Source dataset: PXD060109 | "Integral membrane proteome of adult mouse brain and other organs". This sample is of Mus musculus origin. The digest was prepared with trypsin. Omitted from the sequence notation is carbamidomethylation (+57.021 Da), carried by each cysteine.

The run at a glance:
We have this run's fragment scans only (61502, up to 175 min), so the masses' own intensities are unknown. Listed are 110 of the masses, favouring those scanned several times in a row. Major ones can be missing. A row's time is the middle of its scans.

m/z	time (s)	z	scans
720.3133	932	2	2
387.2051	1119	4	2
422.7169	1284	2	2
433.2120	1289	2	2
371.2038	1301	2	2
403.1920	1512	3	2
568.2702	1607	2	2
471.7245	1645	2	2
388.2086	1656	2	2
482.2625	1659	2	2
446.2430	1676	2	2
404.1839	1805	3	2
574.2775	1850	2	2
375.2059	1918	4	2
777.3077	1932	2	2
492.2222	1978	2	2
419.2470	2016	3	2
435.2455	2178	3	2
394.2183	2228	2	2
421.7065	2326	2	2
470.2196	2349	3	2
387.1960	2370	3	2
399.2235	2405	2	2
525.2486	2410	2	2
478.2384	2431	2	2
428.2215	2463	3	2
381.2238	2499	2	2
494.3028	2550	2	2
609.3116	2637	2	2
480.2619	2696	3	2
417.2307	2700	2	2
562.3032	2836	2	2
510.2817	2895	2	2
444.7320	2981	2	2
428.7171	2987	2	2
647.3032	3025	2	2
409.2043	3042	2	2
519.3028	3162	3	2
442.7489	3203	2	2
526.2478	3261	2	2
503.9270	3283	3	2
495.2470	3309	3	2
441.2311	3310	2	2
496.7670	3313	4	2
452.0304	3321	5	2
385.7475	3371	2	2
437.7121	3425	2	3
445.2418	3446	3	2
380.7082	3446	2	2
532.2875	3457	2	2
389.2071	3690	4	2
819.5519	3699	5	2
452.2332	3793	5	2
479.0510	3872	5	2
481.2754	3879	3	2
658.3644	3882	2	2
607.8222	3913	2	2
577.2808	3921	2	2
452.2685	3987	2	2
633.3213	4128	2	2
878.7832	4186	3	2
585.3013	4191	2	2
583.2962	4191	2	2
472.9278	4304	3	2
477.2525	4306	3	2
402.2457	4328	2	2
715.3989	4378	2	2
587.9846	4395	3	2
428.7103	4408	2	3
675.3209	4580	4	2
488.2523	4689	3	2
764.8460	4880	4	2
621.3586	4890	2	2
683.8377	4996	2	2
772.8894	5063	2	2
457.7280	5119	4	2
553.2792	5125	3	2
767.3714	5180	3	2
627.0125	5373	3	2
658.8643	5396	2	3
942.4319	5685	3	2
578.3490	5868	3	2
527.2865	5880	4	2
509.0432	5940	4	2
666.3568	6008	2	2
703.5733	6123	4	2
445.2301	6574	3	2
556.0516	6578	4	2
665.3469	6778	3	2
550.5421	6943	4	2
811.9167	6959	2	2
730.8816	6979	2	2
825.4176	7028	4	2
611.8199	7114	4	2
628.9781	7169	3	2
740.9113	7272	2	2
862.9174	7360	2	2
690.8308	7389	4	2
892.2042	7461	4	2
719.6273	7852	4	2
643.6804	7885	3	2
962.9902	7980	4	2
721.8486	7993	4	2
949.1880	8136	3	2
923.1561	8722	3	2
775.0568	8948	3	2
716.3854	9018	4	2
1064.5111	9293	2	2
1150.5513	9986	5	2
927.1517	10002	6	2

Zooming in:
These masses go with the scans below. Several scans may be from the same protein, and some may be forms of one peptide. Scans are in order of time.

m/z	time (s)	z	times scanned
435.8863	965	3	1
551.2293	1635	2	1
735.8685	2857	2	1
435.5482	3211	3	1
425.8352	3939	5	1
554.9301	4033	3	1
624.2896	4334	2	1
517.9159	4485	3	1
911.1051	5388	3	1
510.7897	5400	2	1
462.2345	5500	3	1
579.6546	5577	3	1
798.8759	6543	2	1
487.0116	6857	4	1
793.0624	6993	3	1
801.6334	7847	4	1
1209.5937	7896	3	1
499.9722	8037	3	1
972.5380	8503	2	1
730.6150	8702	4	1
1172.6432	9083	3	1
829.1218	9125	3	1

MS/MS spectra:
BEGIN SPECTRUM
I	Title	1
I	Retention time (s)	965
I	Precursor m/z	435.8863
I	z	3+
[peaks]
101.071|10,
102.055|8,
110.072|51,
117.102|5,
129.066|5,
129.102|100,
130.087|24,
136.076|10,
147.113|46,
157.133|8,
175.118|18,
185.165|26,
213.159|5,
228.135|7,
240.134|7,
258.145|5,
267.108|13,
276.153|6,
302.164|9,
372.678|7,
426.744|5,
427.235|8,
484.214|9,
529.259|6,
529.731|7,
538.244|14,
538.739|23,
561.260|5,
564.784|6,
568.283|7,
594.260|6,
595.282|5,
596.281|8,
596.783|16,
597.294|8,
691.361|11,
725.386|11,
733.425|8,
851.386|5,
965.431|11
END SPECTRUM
Marked peaks: 101.07 [imm(Q)]; 102.06 [imm(E)]; 129.10 [y1-18]; 130.09 [y1-17]; 147.11 [y1]; 185.17 [a2]; 213.16 [b2]; 258.15 [y2-18]; 276.15 [y2]; 538.24 [y9-18^2]; 538.74 [y9-17^2]; 596.78 [y10^2]; 691.36 [y6]; 851.39 [y7]; 965.43 [y8]
Rank 1: IVQNCGTEKEK - high
From: Metal transporter CNNM2 (Cnnm2, Q3TWN3)

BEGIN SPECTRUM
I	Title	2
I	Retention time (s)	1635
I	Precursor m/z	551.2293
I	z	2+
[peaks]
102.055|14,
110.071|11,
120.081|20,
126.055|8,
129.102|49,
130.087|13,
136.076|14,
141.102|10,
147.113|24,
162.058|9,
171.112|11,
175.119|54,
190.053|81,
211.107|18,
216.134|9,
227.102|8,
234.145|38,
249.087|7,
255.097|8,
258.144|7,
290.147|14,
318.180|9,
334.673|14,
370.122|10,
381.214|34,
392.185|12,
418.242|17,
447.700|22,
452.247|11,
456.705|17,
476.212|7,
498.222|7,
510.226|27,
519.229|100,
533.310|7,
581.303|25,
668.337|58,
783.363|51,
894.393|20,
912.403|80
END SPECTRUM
Marked peaks: 102.06 [imm(E)]; 136.08 [imm(Y)]; 162.06 [a1]; 175.12 [y1]; 190.05 [b1]; 255.10 [b2-64]; 290.15 [y2]; 334.67 [y5^2]; 370.12 [b3-64]; 392.19 [y6^2]; 418.24 [y3]; 447.70 [y7-18^2]; 456.71 [y7^2]; 519.23 [parent-64^2]; 581.30 [y4]; 668.34 [y5]; 783.36 [y6]; 894.39 [y7-18]; 912.40 [y7]
Rank 1: (ac)-M(ox)EDSYKDR - high
From: Synaptic vesicle glycoprotein 2C (Sv2c, Q69ZS6)

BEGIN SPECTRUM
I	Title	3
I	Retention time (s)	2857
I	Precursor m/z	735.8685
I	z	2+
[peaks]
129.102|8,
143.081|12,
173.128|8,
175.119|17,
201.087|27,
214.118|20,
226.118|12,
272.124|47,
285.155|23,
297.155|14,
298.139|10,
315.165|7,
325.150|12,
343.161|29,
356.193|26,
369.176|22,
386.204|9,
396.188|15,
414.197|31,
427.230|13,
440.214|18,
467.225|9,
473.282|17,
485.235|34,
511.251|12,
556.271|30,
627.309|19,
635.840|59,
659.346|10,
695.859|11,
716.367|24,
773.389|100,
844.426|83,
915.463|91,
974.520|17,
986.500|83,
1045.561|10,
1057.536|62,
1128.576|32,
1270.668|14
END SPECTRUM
Marked peaks: 143.08 [int(AA)]; 175.12 [y1]; 201.09 [b2]; 214.12 [int(AAA)]; 272.12 [b3]; 285.16 [int(AAAA)]; 315.17 [a4]; 325.15 [b4-18]; 343.16 [b4]; 386.20 [a5]; 396.19 [b5-18]; 414.20 [b5]; 467.23 [b6-18]; 473.28 [y4]; 485.24 [b6]; 556.27 [b7]; 627.31 [b8]; 659.35 [y6]; 716.37 [y7]; 773.39 [y8]; 844.43 [y9]; 915.46 [y10]; 986.50 [y11]; 1057.54 [y12]; 1128.58 [y13]
Rank 1: AEAAAAAAAGGGEGLQR - high
From: Adenylate cyclase type 2 (Adcy2, Q80TL1)

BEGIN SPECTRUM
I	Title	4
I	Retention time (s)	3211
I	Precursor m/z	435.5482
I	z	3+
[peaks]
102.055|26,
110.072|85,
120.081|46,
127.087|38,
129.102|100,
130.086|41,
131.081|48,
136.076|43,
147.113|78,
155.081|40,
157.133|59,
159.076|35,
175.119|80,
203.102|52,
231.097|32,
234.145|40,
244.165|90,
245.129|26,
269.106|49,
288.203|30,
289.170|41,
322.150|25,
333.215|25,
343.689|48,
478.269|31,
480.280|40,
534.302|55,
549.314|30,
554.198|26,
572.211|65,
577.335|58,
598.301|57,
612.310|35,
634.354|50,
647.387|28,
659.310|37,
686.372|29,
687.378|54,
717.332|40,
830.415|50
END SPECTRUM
Marked peaks: 102.06 [imm(E)]; 110.07 [imm(H)]; 120.08 [imm(F)]; 129.10 [y1-18]; 130.09 [y1-17]; 147.11 [y1]; 234.15 [y2]; 269.11 [b2]; 289.17 [y5^2]; 333.22 [y3]; 480.28 [y4]; 554.20 [b5-18]; 572.21 [b5]; 577.34 [y5]; 634.35 [y6]
Rank 1: MHSSEVGPFVSK - high
From: Methylglutaconyl-CoA hydratase, mitochondrial (Auh, Q9JLZ3)

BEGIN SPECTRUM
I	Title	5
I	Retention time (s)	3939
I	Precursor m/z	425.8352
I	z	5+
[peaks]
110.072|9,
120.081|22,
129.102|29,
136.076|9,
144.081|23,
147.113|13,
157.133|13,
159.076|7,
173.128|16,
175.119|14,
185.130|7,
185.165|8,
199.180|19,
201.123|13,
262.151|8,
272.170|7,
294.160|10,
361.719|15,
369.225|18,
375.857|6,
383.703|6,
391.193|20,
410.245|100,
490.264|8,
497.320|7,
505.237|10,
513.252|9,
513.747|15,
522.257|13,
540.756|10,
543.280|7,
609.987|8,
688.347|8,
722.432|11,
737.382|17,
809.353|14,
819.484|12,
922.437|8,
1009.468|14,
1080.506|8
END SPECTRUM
Marked peaks: 110.07 [imm(H)]; 175.12 [y1]; 199.18 [a2]; 272.17 [y2]; 361.72 [y6^2]; 369.23 [y3]; 410.25 [y7^2]; 497.32 [y4]; 543.28 [y14^3]; 609.99 [y16^3]; 722.43 [y6]; 819.48 [y7]
Rank 1: ILASLGDRLHDDPPQKPPR - fairly high
From: Ankyrin repeat and sterile alpha motif domain-containing protein 1B (Anks1b, Q8BIZ1)

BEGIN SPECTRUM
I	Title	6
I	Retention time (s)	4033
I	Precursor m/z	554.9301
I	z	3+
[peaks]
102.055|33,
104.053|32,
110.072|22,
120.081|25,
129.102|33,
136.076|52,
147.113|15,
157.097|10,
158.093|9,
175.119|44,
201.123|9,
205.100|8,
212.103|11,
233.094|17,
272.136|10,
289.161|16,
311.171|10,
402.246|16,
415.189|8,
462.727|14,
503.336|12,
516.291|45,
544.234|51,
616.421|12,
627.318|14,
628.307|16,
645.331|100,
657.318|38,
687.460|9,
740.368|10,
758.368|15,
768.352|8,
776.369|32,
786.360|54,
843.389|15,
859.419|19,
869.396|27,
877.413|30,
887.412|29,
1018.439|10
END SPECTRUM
Marked peaks: 102.06 [a1]; 104.05 [imm(M)]; 158.09 [y1-17]; 175.12 [y1]; 205.10 [int(TM-28)]; 233.09 [int(TM)]; 272.14 [y2-17]; 289.16 [y2]; 402.25 [y3]; 415.19 [b3]; 516.29 [y4]; 544.23 [b4]; 627.32 [y5-18]; 628.31 [y5-17]; 645.33 [y5]; 657.32 [b5]; 758.37 [y6-18]; 768.35 [b6-18]; 776.37 [y6]; 786.36 [b6]; 859.42 [a7]; 869.40 [b7-18]; 877.41 [y7]; 887.41 [b7]; 1018.44 [b8]
Rank 1: EREEIETMENLNR - high
From: Adenylate cyclase type 2 (Adcy2, Q80TL1)

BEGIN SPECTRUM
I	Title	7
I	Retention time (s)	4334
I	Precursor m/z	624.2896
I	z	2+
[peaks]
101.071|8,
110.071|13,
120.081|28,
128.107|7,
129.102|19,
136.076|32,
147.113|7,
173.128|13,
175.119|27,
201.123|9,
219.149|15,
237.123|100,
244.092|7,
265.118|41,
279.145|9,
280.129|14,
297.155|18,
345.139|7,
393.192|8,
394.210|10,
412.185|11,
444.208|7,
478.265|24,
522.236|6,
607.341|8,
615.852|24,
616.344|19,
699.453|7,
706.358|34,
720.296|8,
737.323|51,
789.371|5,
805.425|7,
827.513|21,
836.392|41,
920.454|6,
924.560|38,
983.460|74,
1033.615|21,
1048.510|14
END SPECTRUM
Marked peaks: 120.08 [imm(F)]; 136.08 [imm(Y)]; 175.12 [y1]; 237.12 [a2]; 265.12 [b2]; 345.14 [int(NTE)]; 393.19 [y3]; 412.19 [b3]; 522.24 [y4]; 720.30 [y6-17]; 737.32 [y6]; 836.39 [y7]; 983.46 [y8]
Rank 1: TYFVNTEMSR - high
From: Adenylate cyclase type 2 (Adcy2, Q80TL1)
Likely interfering peptide: VTGADVPMPYAK (2+, m/z 624.82): 147.11 [y1]; 201.12 [b2]; 444.21 [b5]; 478.27 [y4]; 706.36 [y6]; 805.43 [y7]; 920.45 [y8]; 1048.51 [y10]

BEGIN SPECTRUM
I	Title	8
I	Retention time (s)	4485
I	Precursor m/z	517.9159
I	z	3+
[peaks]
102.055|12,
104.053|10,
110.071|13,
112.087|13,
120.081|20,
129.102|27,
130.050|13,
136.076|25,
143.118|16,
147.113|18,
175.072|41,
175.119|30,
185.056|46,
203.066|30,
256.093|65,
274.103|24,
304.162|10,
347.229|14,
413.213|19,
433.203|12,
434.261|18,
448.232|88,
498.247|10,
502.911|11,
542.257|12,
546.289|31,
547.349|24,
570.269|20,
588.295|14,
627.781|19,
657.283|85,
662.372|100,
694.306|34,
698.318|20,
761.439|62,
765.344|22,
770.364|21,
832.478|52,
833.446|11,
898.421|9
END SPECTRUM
Marked peaks: no ion series assigned
Rank 1: no reliable match

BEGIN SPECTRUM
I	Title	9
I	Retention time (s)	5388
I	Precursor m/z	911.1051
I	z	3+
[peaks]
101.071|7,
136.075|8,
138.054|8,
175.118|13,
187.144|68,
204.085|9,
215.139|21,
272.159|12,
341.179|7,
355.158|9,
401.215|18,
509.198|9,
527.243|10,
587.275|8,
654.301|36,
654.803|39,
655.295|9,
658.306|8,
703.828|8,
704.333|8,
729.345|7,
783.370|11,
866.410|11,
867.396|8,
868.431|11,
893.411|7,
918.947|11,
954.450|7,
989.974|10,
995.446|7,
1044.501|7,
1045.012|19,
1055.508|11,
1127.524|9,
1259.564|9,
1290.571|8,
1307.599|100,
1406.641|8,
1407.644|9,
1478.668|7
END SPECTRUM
Marked peaks: 101.07 [imm(Q)]; 136.08 [imm(Y)]; 175.12 [y1]; 187.14 [a2]; 215.14 [b2]; 272.16 [b3]; 341.18 [b4-18]; 355.16 [int(QEP)]; 401.22 [y3]; 654.30 [y11^2]; 654.80 [y11^2 isotope]; 658.31 [y5]; 703.83 [y12^2]; 704.33 [y12^2 isotope]; 729.35 [y6]; 866.41 [y7]; 995.45 [y8]; 1127.52 [y21-18^2]; 1290.57 [y11-17]; 1307.60 [y11]; 1406.64 [y12]; 1407.64 [y12 isotope]
Rank 1: TIGSTYMAATGLSAVPSQEHAQEPER - fairly high
From: Adenylate cyclase type 2 (Adcy2, Q80TL1)

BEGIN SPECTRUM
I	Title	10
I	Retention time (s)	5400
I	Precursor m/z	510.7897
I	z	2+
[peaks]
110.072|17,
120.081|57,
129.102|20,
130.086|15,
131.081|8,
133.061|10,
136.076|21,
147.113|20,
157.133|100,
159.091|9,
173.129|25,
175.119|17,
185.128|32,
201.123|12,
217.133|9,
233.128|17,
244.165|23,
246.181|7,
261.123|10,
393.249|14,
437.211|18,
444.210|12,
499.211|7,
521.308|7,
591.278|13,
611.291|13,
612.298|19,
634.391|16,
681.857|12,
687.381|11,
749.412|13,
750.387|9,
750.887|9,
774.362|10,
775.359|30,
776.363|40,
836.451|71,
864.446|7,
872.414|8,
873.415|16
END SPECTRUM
Marked peaks: 120.08 [imm(F)]; 129.10 [y1-18]; 130.09 [y1-17]; 147.11 [y1]; 157.13 [a2]; 173.13 [int(LS-28)]; 185.13 [b2]; 201.12 [int(LS)]; 244.17 [a3]; 246.18 [y2]; 393.25 [y3]; 444.21 [int(SDLQ)]; 521.31 [y4]; 634.39 [y5]; 749.41 [y6]; 836.45 [y7]
Rank 1: ALSDLQFVK - high
From: Metal transporter CNNM2 (Cnnm2, Q3TWN3)

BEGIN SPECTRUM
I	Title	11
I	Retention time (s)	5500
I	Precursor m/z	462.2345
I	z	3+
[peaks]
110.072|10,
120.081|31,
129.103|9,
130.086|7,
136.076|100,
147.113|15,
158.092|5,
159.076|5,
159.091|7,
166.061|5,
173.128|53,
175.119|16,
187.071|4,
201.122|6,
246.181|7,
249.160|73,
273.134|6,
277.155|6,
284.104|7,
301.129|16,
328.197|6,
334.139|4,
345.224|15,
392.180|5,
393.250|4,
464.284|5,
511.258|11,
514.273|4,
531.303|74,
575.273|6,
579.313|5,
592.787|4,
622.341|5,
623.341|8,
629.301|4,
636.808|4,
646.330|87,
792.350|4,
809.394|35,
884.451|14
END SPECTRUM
Marked peaks: 110.07 [imm(H)]; 120.08 [imm(F)]; 129.10 [y1-18]; 130.09 [y1-17]; 136.08 [imm(Y)]; 147.11 [y1]; 173.13 [a2]; 201.12 [b2]; 246.18 [y2]; 334.14 [int(FDA)]; 393.25 [y3]; 464.28 [y4]; 511.26 [y9^2]; 579.31 [y5]; 592.79 [y10^2]; 884.45 [y8]
Rank 1: SLYHGTFDAFVK - high
From: Solute carrier family 25 member 44 (Slc25a44, Q8BGF9)
Likely interfering peptide: LYDWGLR (2+, m/z 461.74): 175.12 [y1]; 277.16 [b2]; 345.22 [y3]; 392.18 [b3]; 531.30 [y4]; 646.33 [y5]; 809.39 [y6]

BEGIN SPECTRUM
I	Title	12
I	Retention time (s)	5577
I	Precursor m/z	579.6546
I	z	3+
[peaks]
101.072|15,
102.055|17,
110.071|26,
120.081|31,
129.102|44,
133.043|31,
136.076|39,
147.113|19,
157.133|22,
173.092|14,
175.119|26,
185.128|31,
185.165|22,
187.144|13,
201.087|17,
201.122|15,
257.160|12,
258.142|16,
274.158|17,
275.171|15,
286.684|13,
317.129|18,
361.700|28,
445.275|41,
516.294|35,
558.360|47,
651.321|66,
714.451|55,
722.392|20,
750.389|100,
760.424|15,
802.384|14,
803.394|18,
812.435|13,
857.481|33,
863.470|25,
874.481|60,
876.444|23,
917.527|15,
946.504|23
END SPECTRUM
Marked peaks: 101.07 [imm(Q)]; 110.07 [imm(H)]; 129.10 [a2]; 133.04 [imm(C(cam))]; 147.11 [y1]; 257.16 [y2-18]; 258.14 [y2-17]; 275.17 [y2]; 317.13 [int(CGV)]; 445.28 [y4]; 558.36 [y5]; 651.32 [b7]; 714.45 [y7]; 722.39 [a8]; 750.39 [b8]; 863.47 [b9]; 874.48 [y8]
Rank 1: VGVHSGNVLCGVIGLQK - high
From: Adenylate cyclase type 2 (Adcy2, Q80TL1)

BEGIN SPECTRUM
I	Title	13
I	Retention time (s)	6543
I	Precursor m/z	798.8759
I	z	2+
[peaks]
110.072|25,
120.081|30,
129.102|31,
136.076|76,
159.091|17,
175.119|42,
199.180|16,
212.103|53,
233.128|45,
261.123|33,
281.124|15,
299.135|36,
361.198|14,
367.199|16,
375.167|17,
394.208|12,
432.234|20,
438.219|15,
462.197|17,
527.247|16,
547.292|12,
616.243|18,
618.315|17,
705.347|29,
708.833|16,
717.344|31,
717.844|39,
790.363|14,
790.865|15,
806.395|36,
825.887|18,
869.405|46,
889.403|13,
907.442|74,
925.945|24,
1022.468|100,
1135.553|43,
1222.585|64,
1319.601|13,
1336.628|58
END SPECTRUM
Marked peaks: 136.08 [imm(Y)]; 159.09 [imm(W)]; 175.12 [y1]; 212.10 [int(PN)]; 233.13 [a2]; 261.12 [b2]; 281.12 [int(PNS-18)]; 299.14 [int(PNS)]; 361.20 [y2]; 375.17 [b3]; 432.23 [y3]; 462.20 [b4]; 527.25 [int(PNSLD)]; 618.32 [y4]; 705.35 [y5]; 708.83 [y12-17^2]; 717.34 [y12^2]; 717.84 [y12^2 isotope]; 790.36 [parent-17^2]; 790.87 [parent-17^2 isotope]; 806.40 [y6]; 907.44 [y7]; 1022.47 [y8]; 1135.55 [y9]; 1222.59 [y10]; 1319.60 [y11-17]; 1336.63 [y11]
Rank 1: YPNSLDTTSWAWR - high
From: Lysophospholipid acyltransferase LPCAT4 (Lpcat4, Q6NVG1)

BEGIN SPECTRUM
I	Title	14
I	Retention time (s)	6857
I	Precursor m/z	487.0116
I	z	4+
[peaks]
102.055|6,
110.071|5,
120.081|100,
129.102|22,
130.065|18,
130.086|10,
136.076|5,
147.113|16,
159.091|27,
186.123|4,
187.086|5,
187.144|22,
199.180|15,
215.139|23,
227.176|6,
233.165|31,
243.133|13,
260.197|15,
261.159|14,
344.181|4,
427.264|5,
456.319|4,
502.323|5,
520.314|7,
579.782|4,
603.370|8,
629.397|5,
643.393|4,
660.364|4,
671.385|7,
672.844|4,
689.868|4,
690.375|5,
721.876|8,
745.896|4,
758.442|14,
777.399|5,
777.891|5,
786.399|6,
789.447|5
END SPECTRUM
Marked peaks: 102.06 [imm(E)]; 110.07 [imm(H)]; 120.08 [imm(F)]; 129.10 [y1-18]; 130.09 [y1-17]; 147.11 [y1]; 159.09 [imm(W)]; 186.12 [int(GK)]; 187.14 [y3^2]; 199.18 [int(LL-28)]; 215.14 [int(LE-28)]; 227.18 [int(LL)]; 233.17 [a2]; 243.13 [int(LE)]; 260.20 [y2]; 261.16 [b2]; 456.32 [y4-64]; 520.31 [y4]; 579.78 [y9^2]; 721.88 [y12^2]; 777.40 [y13-18^2]; 777.89 [y13-17^2]; 786.40 [y13^2]
Rank 1: FLLEVGKHDEAWM(ox)ILK - high
From: Synaptic vesicle glycoprotein 2C (Sv2c, Q69ZS6)

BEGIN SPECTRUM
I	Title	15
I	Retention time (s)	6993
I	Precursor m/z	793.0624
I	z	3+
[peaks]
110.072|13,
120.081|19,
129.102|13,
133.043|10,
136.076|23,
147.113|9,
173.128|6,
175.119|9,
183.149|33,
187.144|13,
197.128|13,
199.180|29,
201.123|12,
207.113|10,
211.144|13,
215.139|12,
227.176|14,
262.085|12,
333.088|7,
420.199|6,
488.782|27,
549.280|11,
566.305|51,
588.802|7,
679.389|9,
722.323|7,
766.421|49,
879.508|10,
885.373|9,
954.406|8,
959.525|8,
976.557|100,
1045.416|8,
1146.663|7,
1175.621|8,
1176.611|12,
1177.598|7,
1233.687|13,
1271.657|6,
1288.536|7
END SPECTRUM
Marked peaks: 110.07 [imm(H)]; 129.10 [y1-18]; 133.04 [imm(C(cam))]; 136.08 [imm(Y)]; 147.11 [y1]; 183.15 [int(LP-28)]; 199.18 [a2]; 201.12 [y2-17]; 211.14 [int(LP)]; 227.18 [b2]; 333.09 [int(GDC)]; 420.20 [int(PNHA)]; 488.78 [y9^2]; 549.28 [y5-17]; 566.31 [y5]; 679.39 [y6]; 722.32 [b6]; 766.42 [y7]; 879.51 [y8]; 885.37 [b7]; 959.53 [y9-17]; 976.56 [y9]; 1045.42 [b8]; 1146.66 [y11]; 1233.69 [y12]; 1288.54 [b11]
Rank 1: ILGDCYYCVSGLPISLPNHAK - high
From: Adenylate cyclase type 2 (Adcy2, Q80TL1)

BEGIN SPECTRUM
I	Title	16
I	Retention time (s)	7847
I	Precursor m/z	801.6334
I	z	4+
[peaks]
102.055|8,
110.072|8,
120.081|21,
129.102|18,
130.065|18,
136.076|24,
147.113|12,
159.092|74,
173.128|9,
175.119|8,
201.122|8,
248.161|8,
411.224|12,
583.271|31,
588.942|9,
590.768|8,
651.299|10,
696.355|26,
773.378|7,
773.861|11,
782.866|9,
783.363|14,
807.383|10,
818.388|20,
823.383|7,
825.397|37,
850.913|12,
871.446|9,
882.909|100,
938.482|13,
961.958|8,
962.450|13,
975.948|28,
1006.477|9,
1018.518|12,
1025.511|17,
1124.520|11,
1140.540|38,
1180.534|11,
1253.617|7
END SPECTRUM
Marked peaks: 102.06 [imm(E)]; 110.07 [imm(H)]; 129.10 [y1-18]; 136.08 [imm(Y)]; 147.11 [y1]; 159.09 [imm(W)]; 173.13 [int(SI-28)]; 201.12 [int(SI)]; 248.16 [y2]; 411.22 [y3]; 583.27 [y5]; 588.94 [b16^3]; 590.77 [b10^2]; 696.36 [y6]; 773.86 [b14-18^2]; 782.87 [b14^2]; 783.36 [b14^2 isotope]; 807.38 [y7-18]; 818.39 [b15^2]; 823.38 [b7]; 825.40 [y7]; 882.91 [b16^2]; 938.48 [y8]; 975.95 [b17^2]; 1025.51 [y9]; 1124.52 [b20-18^2]; 1140.54 [y10]; 1180.53 [b10]; 1253.62 [y11]
Rank 1: M(ox)RPIGHDGYHPTSVAEWLDSIELGDYTK - high
From: Ankyrin repeat and sterile alpha motif domain-containing protein 1B (Anks1b, Q8BIZ1)

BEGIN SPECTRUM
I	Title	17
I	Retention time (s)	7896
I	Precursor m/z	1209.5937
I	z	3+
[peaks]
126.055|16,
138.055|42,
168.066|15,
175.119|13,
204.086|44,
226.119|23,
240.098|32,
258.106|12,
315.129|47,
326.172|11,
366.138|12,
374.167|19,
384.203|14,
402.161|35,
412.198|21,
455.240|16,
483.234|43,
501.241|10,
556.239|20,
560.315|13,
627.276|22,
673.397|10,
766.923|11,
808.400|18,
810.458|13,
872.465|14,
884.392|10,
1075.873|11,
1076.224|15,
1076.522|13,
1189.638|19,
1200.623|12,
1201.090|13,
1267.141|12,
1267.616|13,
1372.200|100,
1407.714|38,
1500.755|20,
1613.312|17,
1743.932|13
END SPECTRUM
Marked peaks: 175.12 [y1]; 226.12 [int(PGA)]; 240.10 [b2-18]; 258.11 [b2]; 315.13 [b3]; 326.17 [int(PLD)]; 374.17 [a4]; 384.20 [int(FVH)]; 402.16 [b4]; 412.20 [int(PGAW)]; 483.23 [int(PGAWA)]; 556.24 [b6]; 560.32 [y5]; 627.28 [b7]; 673.40 [y6]; 766.92 [y13^2]; 810.46 [y7]; 872.47 [y15^2]; 884.39 [b9]; 1076.52 [b11-18]; 1189.64 [y10]; 1200.62 [y23-18^2]; 1201.09 [y23-17^2]; 1267.14 [y24^2]; 1372.20 [y26^2]; 1407.71 [y27^2]; 1500.76 [y28^2]; 1613.31 [y31^2]; 1743.93 [y15]
Rank 1: (ac)-SQGSPGAWAPLDPTSGSSASPNPFVHELHLSGLQR - fairly high
From: Lysophospholipid acyltransferase LPCAT4 (Lpcat4, Q6NVG1)

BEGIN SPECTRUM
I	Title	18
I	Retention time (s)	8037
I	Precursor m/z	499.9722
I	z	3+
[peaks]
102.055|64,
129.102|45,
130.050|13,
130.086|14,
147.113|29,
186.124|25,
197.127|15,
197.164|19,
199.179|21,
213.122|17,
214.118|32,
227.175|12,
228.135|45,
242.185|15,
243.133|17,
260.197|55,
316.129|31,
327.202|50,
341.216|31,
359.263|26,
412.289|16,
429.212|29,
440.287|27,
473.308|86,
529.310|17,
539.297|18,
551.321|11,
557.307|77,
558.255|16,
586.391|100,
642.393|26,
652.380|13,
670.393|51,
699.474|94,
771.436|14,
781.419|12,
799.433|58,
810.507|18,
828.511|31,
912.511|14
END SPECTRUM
Marked peaks: 102.06 [imm(E)]; 129.10 [y1-18]; 130.09 [y1-17]; 147.11 [y1]; 186.12 [int(NV-28)]; 199.18 [int(LI-28)]; 214.12 [int(NV)]; 227.18 [int(LI)]; 228.14 [int(IN)]; 242.19 [b2]; 243.13 [int(EL)]; 260.20 [y2]; 316.13 [int(WE)]; 327.20 [int(INV)]; 341.22 [int(LIN)]; 359.26 [y3]; 429.21 [int(IWE)]; 440.29 [int(LINV)]; 473.31 [y4]; 529.31 [a4]; 539.30 [b4-18]; 557.31 [b4]; 558.26 [int(WELE)]; 586.39 [y5]; 642.39 [a5]; 652.38 [b5-18]; 670.39 [b5]; 699.47 [y6]; 771.44 [a6]; 781.42 [b6-18]; 799.43 [b6]; 810.51 [y7-18]; 828.51 [y7]; 912.51 [b7]
Rank 1: KIWELELINVLK - high
From: Ankyrin repeat and sterile alpha motif domain-containing protein 1B (Anks1b, Q8BIZ1)

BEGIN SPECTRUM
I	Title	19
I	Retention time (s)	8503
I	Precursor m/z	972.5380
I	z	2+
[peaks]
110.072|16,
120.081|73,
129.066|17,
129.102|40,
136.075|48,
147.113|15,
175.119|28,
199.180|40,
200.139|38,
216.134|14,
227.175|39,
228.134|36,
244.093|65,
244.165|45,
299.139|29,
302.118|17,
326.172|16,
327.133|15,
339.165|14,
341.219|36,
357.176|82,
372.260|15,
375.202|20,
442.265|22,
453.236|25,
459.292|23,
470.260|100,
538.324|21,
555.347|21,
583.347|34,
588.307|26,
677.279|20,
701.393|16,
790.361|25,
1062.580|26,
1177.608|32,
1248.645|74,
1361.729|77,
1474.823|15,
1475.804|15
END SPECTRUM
Marked peaks: 120.08 [imm(F)]; 129.10 [y1-18]; 147.11 [y1]; 199.18 [a2]; 200.14 [int(LN-28)]; 216.13 [int(SK)]; 227.18 [b2]; 228.13 [int(LN)]; 244.09 [int(NE)]; 244.17 [y2]; 339.17 [int(LNE-18)]; 341.22 [b3]; 357.18 [int(LNE)]; 372.26 [y3]; 442.27 [y4-17]; 453.24 [b4-17]; 459.29 [y4]; 470.26 [b4]; 555.35 [y5-17]; 583.35 [b5]; 1062.58 [y9]; 1177.61 [y10]; 1248.65 [y11]; 1361.73 [y12]; 1474.82 [y13]
Rank 1: LLNEIIADFDDLLSKPK - high
From: Adenylate cyclase type 2 (Adcy2, Q80TL1)

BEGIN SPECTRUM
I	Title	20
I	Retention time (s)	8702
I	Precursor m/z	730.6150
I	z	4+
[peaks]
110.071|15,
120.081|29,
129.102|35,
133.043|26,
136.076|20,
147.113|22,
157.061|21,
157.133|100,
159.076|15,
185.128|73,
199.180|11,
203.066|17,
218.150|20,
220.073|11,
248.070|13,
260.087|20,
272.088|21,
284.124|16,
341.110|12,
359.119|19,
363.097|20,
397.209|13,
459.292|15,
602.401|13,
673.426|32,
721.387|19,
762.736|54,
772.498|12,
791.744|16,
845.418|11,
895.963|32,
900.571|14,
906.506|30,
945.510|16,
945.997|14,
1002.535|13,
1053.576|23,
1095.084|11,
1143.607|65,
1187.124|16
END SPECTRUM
Marked peaks: 110.07 [imm(H)]; 120.08 [imm(F)]; 129.10 [y1-18]; 133.04 [imm(C(cam))]; 147.11 [y1]; 157.13 [a2]; 159.08 [int(AS)]; 185.13 [b2]; 203.07 [int(SD)]; 218.15 [y2]; 248.07 [int(CS)]; 284.12 [int(PGE)]; 363.10 [int(SDC)]; 397.21 [int(PGEL)]; 459.29 [y4]; 721.39 [y6]; 762.74 [y20^3]; 791.74 [y21^3]; 895.96 [y15^2]; 906.51 [y8]; 945.51 [y16^2]; 1053.58 [y9]; 1095.08 [y19^2]; 1143.61 [y20^2]; 1187.12 [y21^2]
Rank 1: LASDCSPGELVHMLNELFGKFDQIAK - fairly high
From: Adenylate cyclase type 2 (Adcy2, Q80TL1)

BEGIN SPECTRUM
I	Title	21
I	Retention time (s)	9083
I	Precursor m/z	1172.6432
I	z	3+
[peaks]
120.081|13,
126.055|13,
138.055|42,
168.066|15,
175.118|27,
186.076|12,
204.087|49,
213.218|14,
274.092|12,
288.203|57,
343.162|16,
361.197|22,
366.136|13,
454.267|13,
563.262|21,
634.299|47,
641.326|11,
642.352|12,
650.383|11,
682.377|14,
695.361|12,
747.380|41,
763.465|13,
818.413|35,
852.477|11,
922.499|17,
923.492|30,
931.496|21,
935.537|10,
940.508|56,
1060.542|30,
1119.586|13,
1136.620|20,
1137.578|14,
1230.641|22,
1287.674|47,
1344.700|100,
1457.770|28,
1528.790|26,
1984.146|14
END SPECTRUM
Marked peaks: 175.12 [y1]; 288.20 [y2]; 343.16 [int(IND)]; 454.27 [int(PTIAA)]; 563.26 [y4]; 634.30 [y5]; 642.35 [b6]; 695.36 [b7-18]; 747.38 [y6]; 818.41 [y7]; 922.50 [b9-18]; 923.49 [b9-17]; 931.50 [y8]; 940.51 [b9]; 1060.54 [y9]; 1119.59 [b11-17]; 1136.62 [b11]; 1230.64 [y11]; 1287.67 [y12]; 1344.70 [y13]; 1457.77 [y14]; 1528.79 [y15]
Rank 1: SVINDIANLPVPTIAAIDGLALGGGLELALACDIR - fairly high
From: Methylglutaconyl-CoA hydratase, mitochondrial (Auh, Q9JLZ3)

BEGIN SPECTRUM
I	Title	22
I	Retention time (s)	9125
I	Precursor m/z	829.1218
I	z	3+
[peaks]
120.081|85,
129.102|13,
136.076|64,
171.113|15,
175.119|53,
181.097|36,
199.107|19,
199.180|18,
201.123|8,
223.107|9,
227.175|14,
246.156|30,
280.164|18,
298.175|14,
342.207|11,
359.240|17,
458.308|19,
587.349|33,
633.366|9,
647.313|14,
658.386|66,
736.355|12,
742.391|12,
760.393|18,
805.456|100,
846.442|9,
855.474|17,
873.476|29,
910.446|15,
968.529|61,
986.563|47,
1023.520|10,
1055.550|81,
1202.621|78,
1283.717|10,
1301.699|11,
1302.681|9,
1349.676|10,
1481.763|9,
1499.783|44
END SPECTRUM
Marked peaks: 120.08 [imm(F)]; 136.08 [imm(Y)]; 171.11 [int(GI)]; 175.12 [y1]; 181.10 [int(PT-18)]; 199.11 [int(PT)]; 199.18 [a2]; 201.12 [int(LS)]; 227.18 [b2]; 246.16 [y2]; 280.16 [int(PTV-18)]; 298.18 [int(PTV)]; 359.24 [y3]; 458.31 [y4]; 587.35 [y5]; 658.39 [y6]; 805.46 [y7]; 855.47 [b10-18]; 873.48 [b10]; 968.53 [y8]; 986.56 [b11]; 1055.55 [y9]; 1202.62 [y10]; 1301.70 [y11]; 1481.76 [y13-18]; 1499.78 [y13]
Rank 1: LLSGFGIGGAIPTVFSYFAEVLAR - high
From: Synaptic vesicle glycoprotein 2C (Sv2c, Q69ZS6)

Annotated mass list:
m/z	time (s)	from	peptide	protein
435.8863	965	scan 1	IVQNCGTEKEK	Cnnm2
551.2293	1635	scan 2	(ac)-M(ox)EDSYKDR	Sv2c
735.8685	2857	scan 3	AEAAAAAAAGGGEGLQR	Adcy2
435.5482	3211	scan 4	MHSSEVGPFVSK	Auh
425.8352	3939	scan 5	ILASLGDRLHDDPPQKPPR	Anks1b
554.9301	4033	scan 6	EREEIETMENLNR	Adcy2
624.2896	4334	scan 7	TYFVNTEMSR	Adcy2
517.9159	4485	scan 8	unassigned	-
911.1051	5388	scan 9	TIGSTYMAATGLSAVPSQEHAQEPER	Adcy2
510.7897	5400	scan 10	ALSDLQFVK	Cnnm2
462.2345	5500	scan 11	SLYHGTFDAFVK	Slc25a44
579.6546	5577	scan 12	VGVHSGNVLCGVIGLQK	Adcy2
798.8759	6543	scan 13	YPNSLDTTSWAWR	Lpcat4
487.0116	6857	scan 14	FLLEVGKHDEAWM(ox)ILK	Sv2c
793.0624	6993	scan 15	ILGDCYYCVSGLPISLPNHAK	Adcy2
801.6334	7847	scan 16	M(ox)RPIGHDGYHPTSVAEWLDSIELGDYTK	Anks1b
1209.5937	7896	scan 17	(ac)-SQGSPGAWAPLDPTSGSSASPNPFVHELHLSGLQR	Lpcat4
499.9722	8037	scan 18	KIWELELINVLK	Anks1b
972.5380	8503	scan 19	LLNEIIADFDDLLSKPK	Adcy2
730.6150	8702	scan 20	LASDCSPGELVHMLNELFGKFDQIAK	Adcy2
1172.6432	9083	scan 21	SVINDIANLPVPTIAAIDGLALGGGLELALACDIR	Auh
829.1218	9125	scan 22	LLSGFGIGGAIPTVFSYFAEVLAR	Sv2c

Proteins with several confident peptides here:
- Scans 1 and 10: 2 peptides of Metal transporter CNNM2 (Cnnm2, Q3TWN3). These scans cover residues 289-299 and 798-806 of its 875 residues.
- Scans 2, 14 and 22: 3 peptides of Synaptic vesicle glycoprotein 2C (Sv2c, Q69ZS6). These scans cover residues 1-8, 249-272 and 346-361 of its 727 residues.
- Scans 3, 6, 7, 9, 12, 15, 19 and 20: 8 peptides of Adenylate cyclase type 2 (Adcy2, Q80TL1). These scans cover residues 11-27, 301-326, 335-355, 383-399, 840-852, 914-930, 939-964 and 1072-1081 of its 1090 residues.
- Scans 4 and 21: 2 peptides of Methylglutaconyl-CoA hydratase, mitochondrial (Auh, Q9JLZ3). These scans cover residues 124-135 and 138-172 of its 314 residues.
- Scans 5, 16 and 18: 3 peptides of Ankyrin repeat and sterile alpha motif domain-containing protein 1B (Anks1b, Q8BIZ1). These scans cover residues 875-902, 917-928 and 938-956 of its 1259 residues.
- Scans 13 and 17: 2 peptides of Lysophospholipid acyltransferase LPCAT4 (Lpcat4, Q6NVG1). These scans cover residues 2-36 and 233-245 of its 524 residues.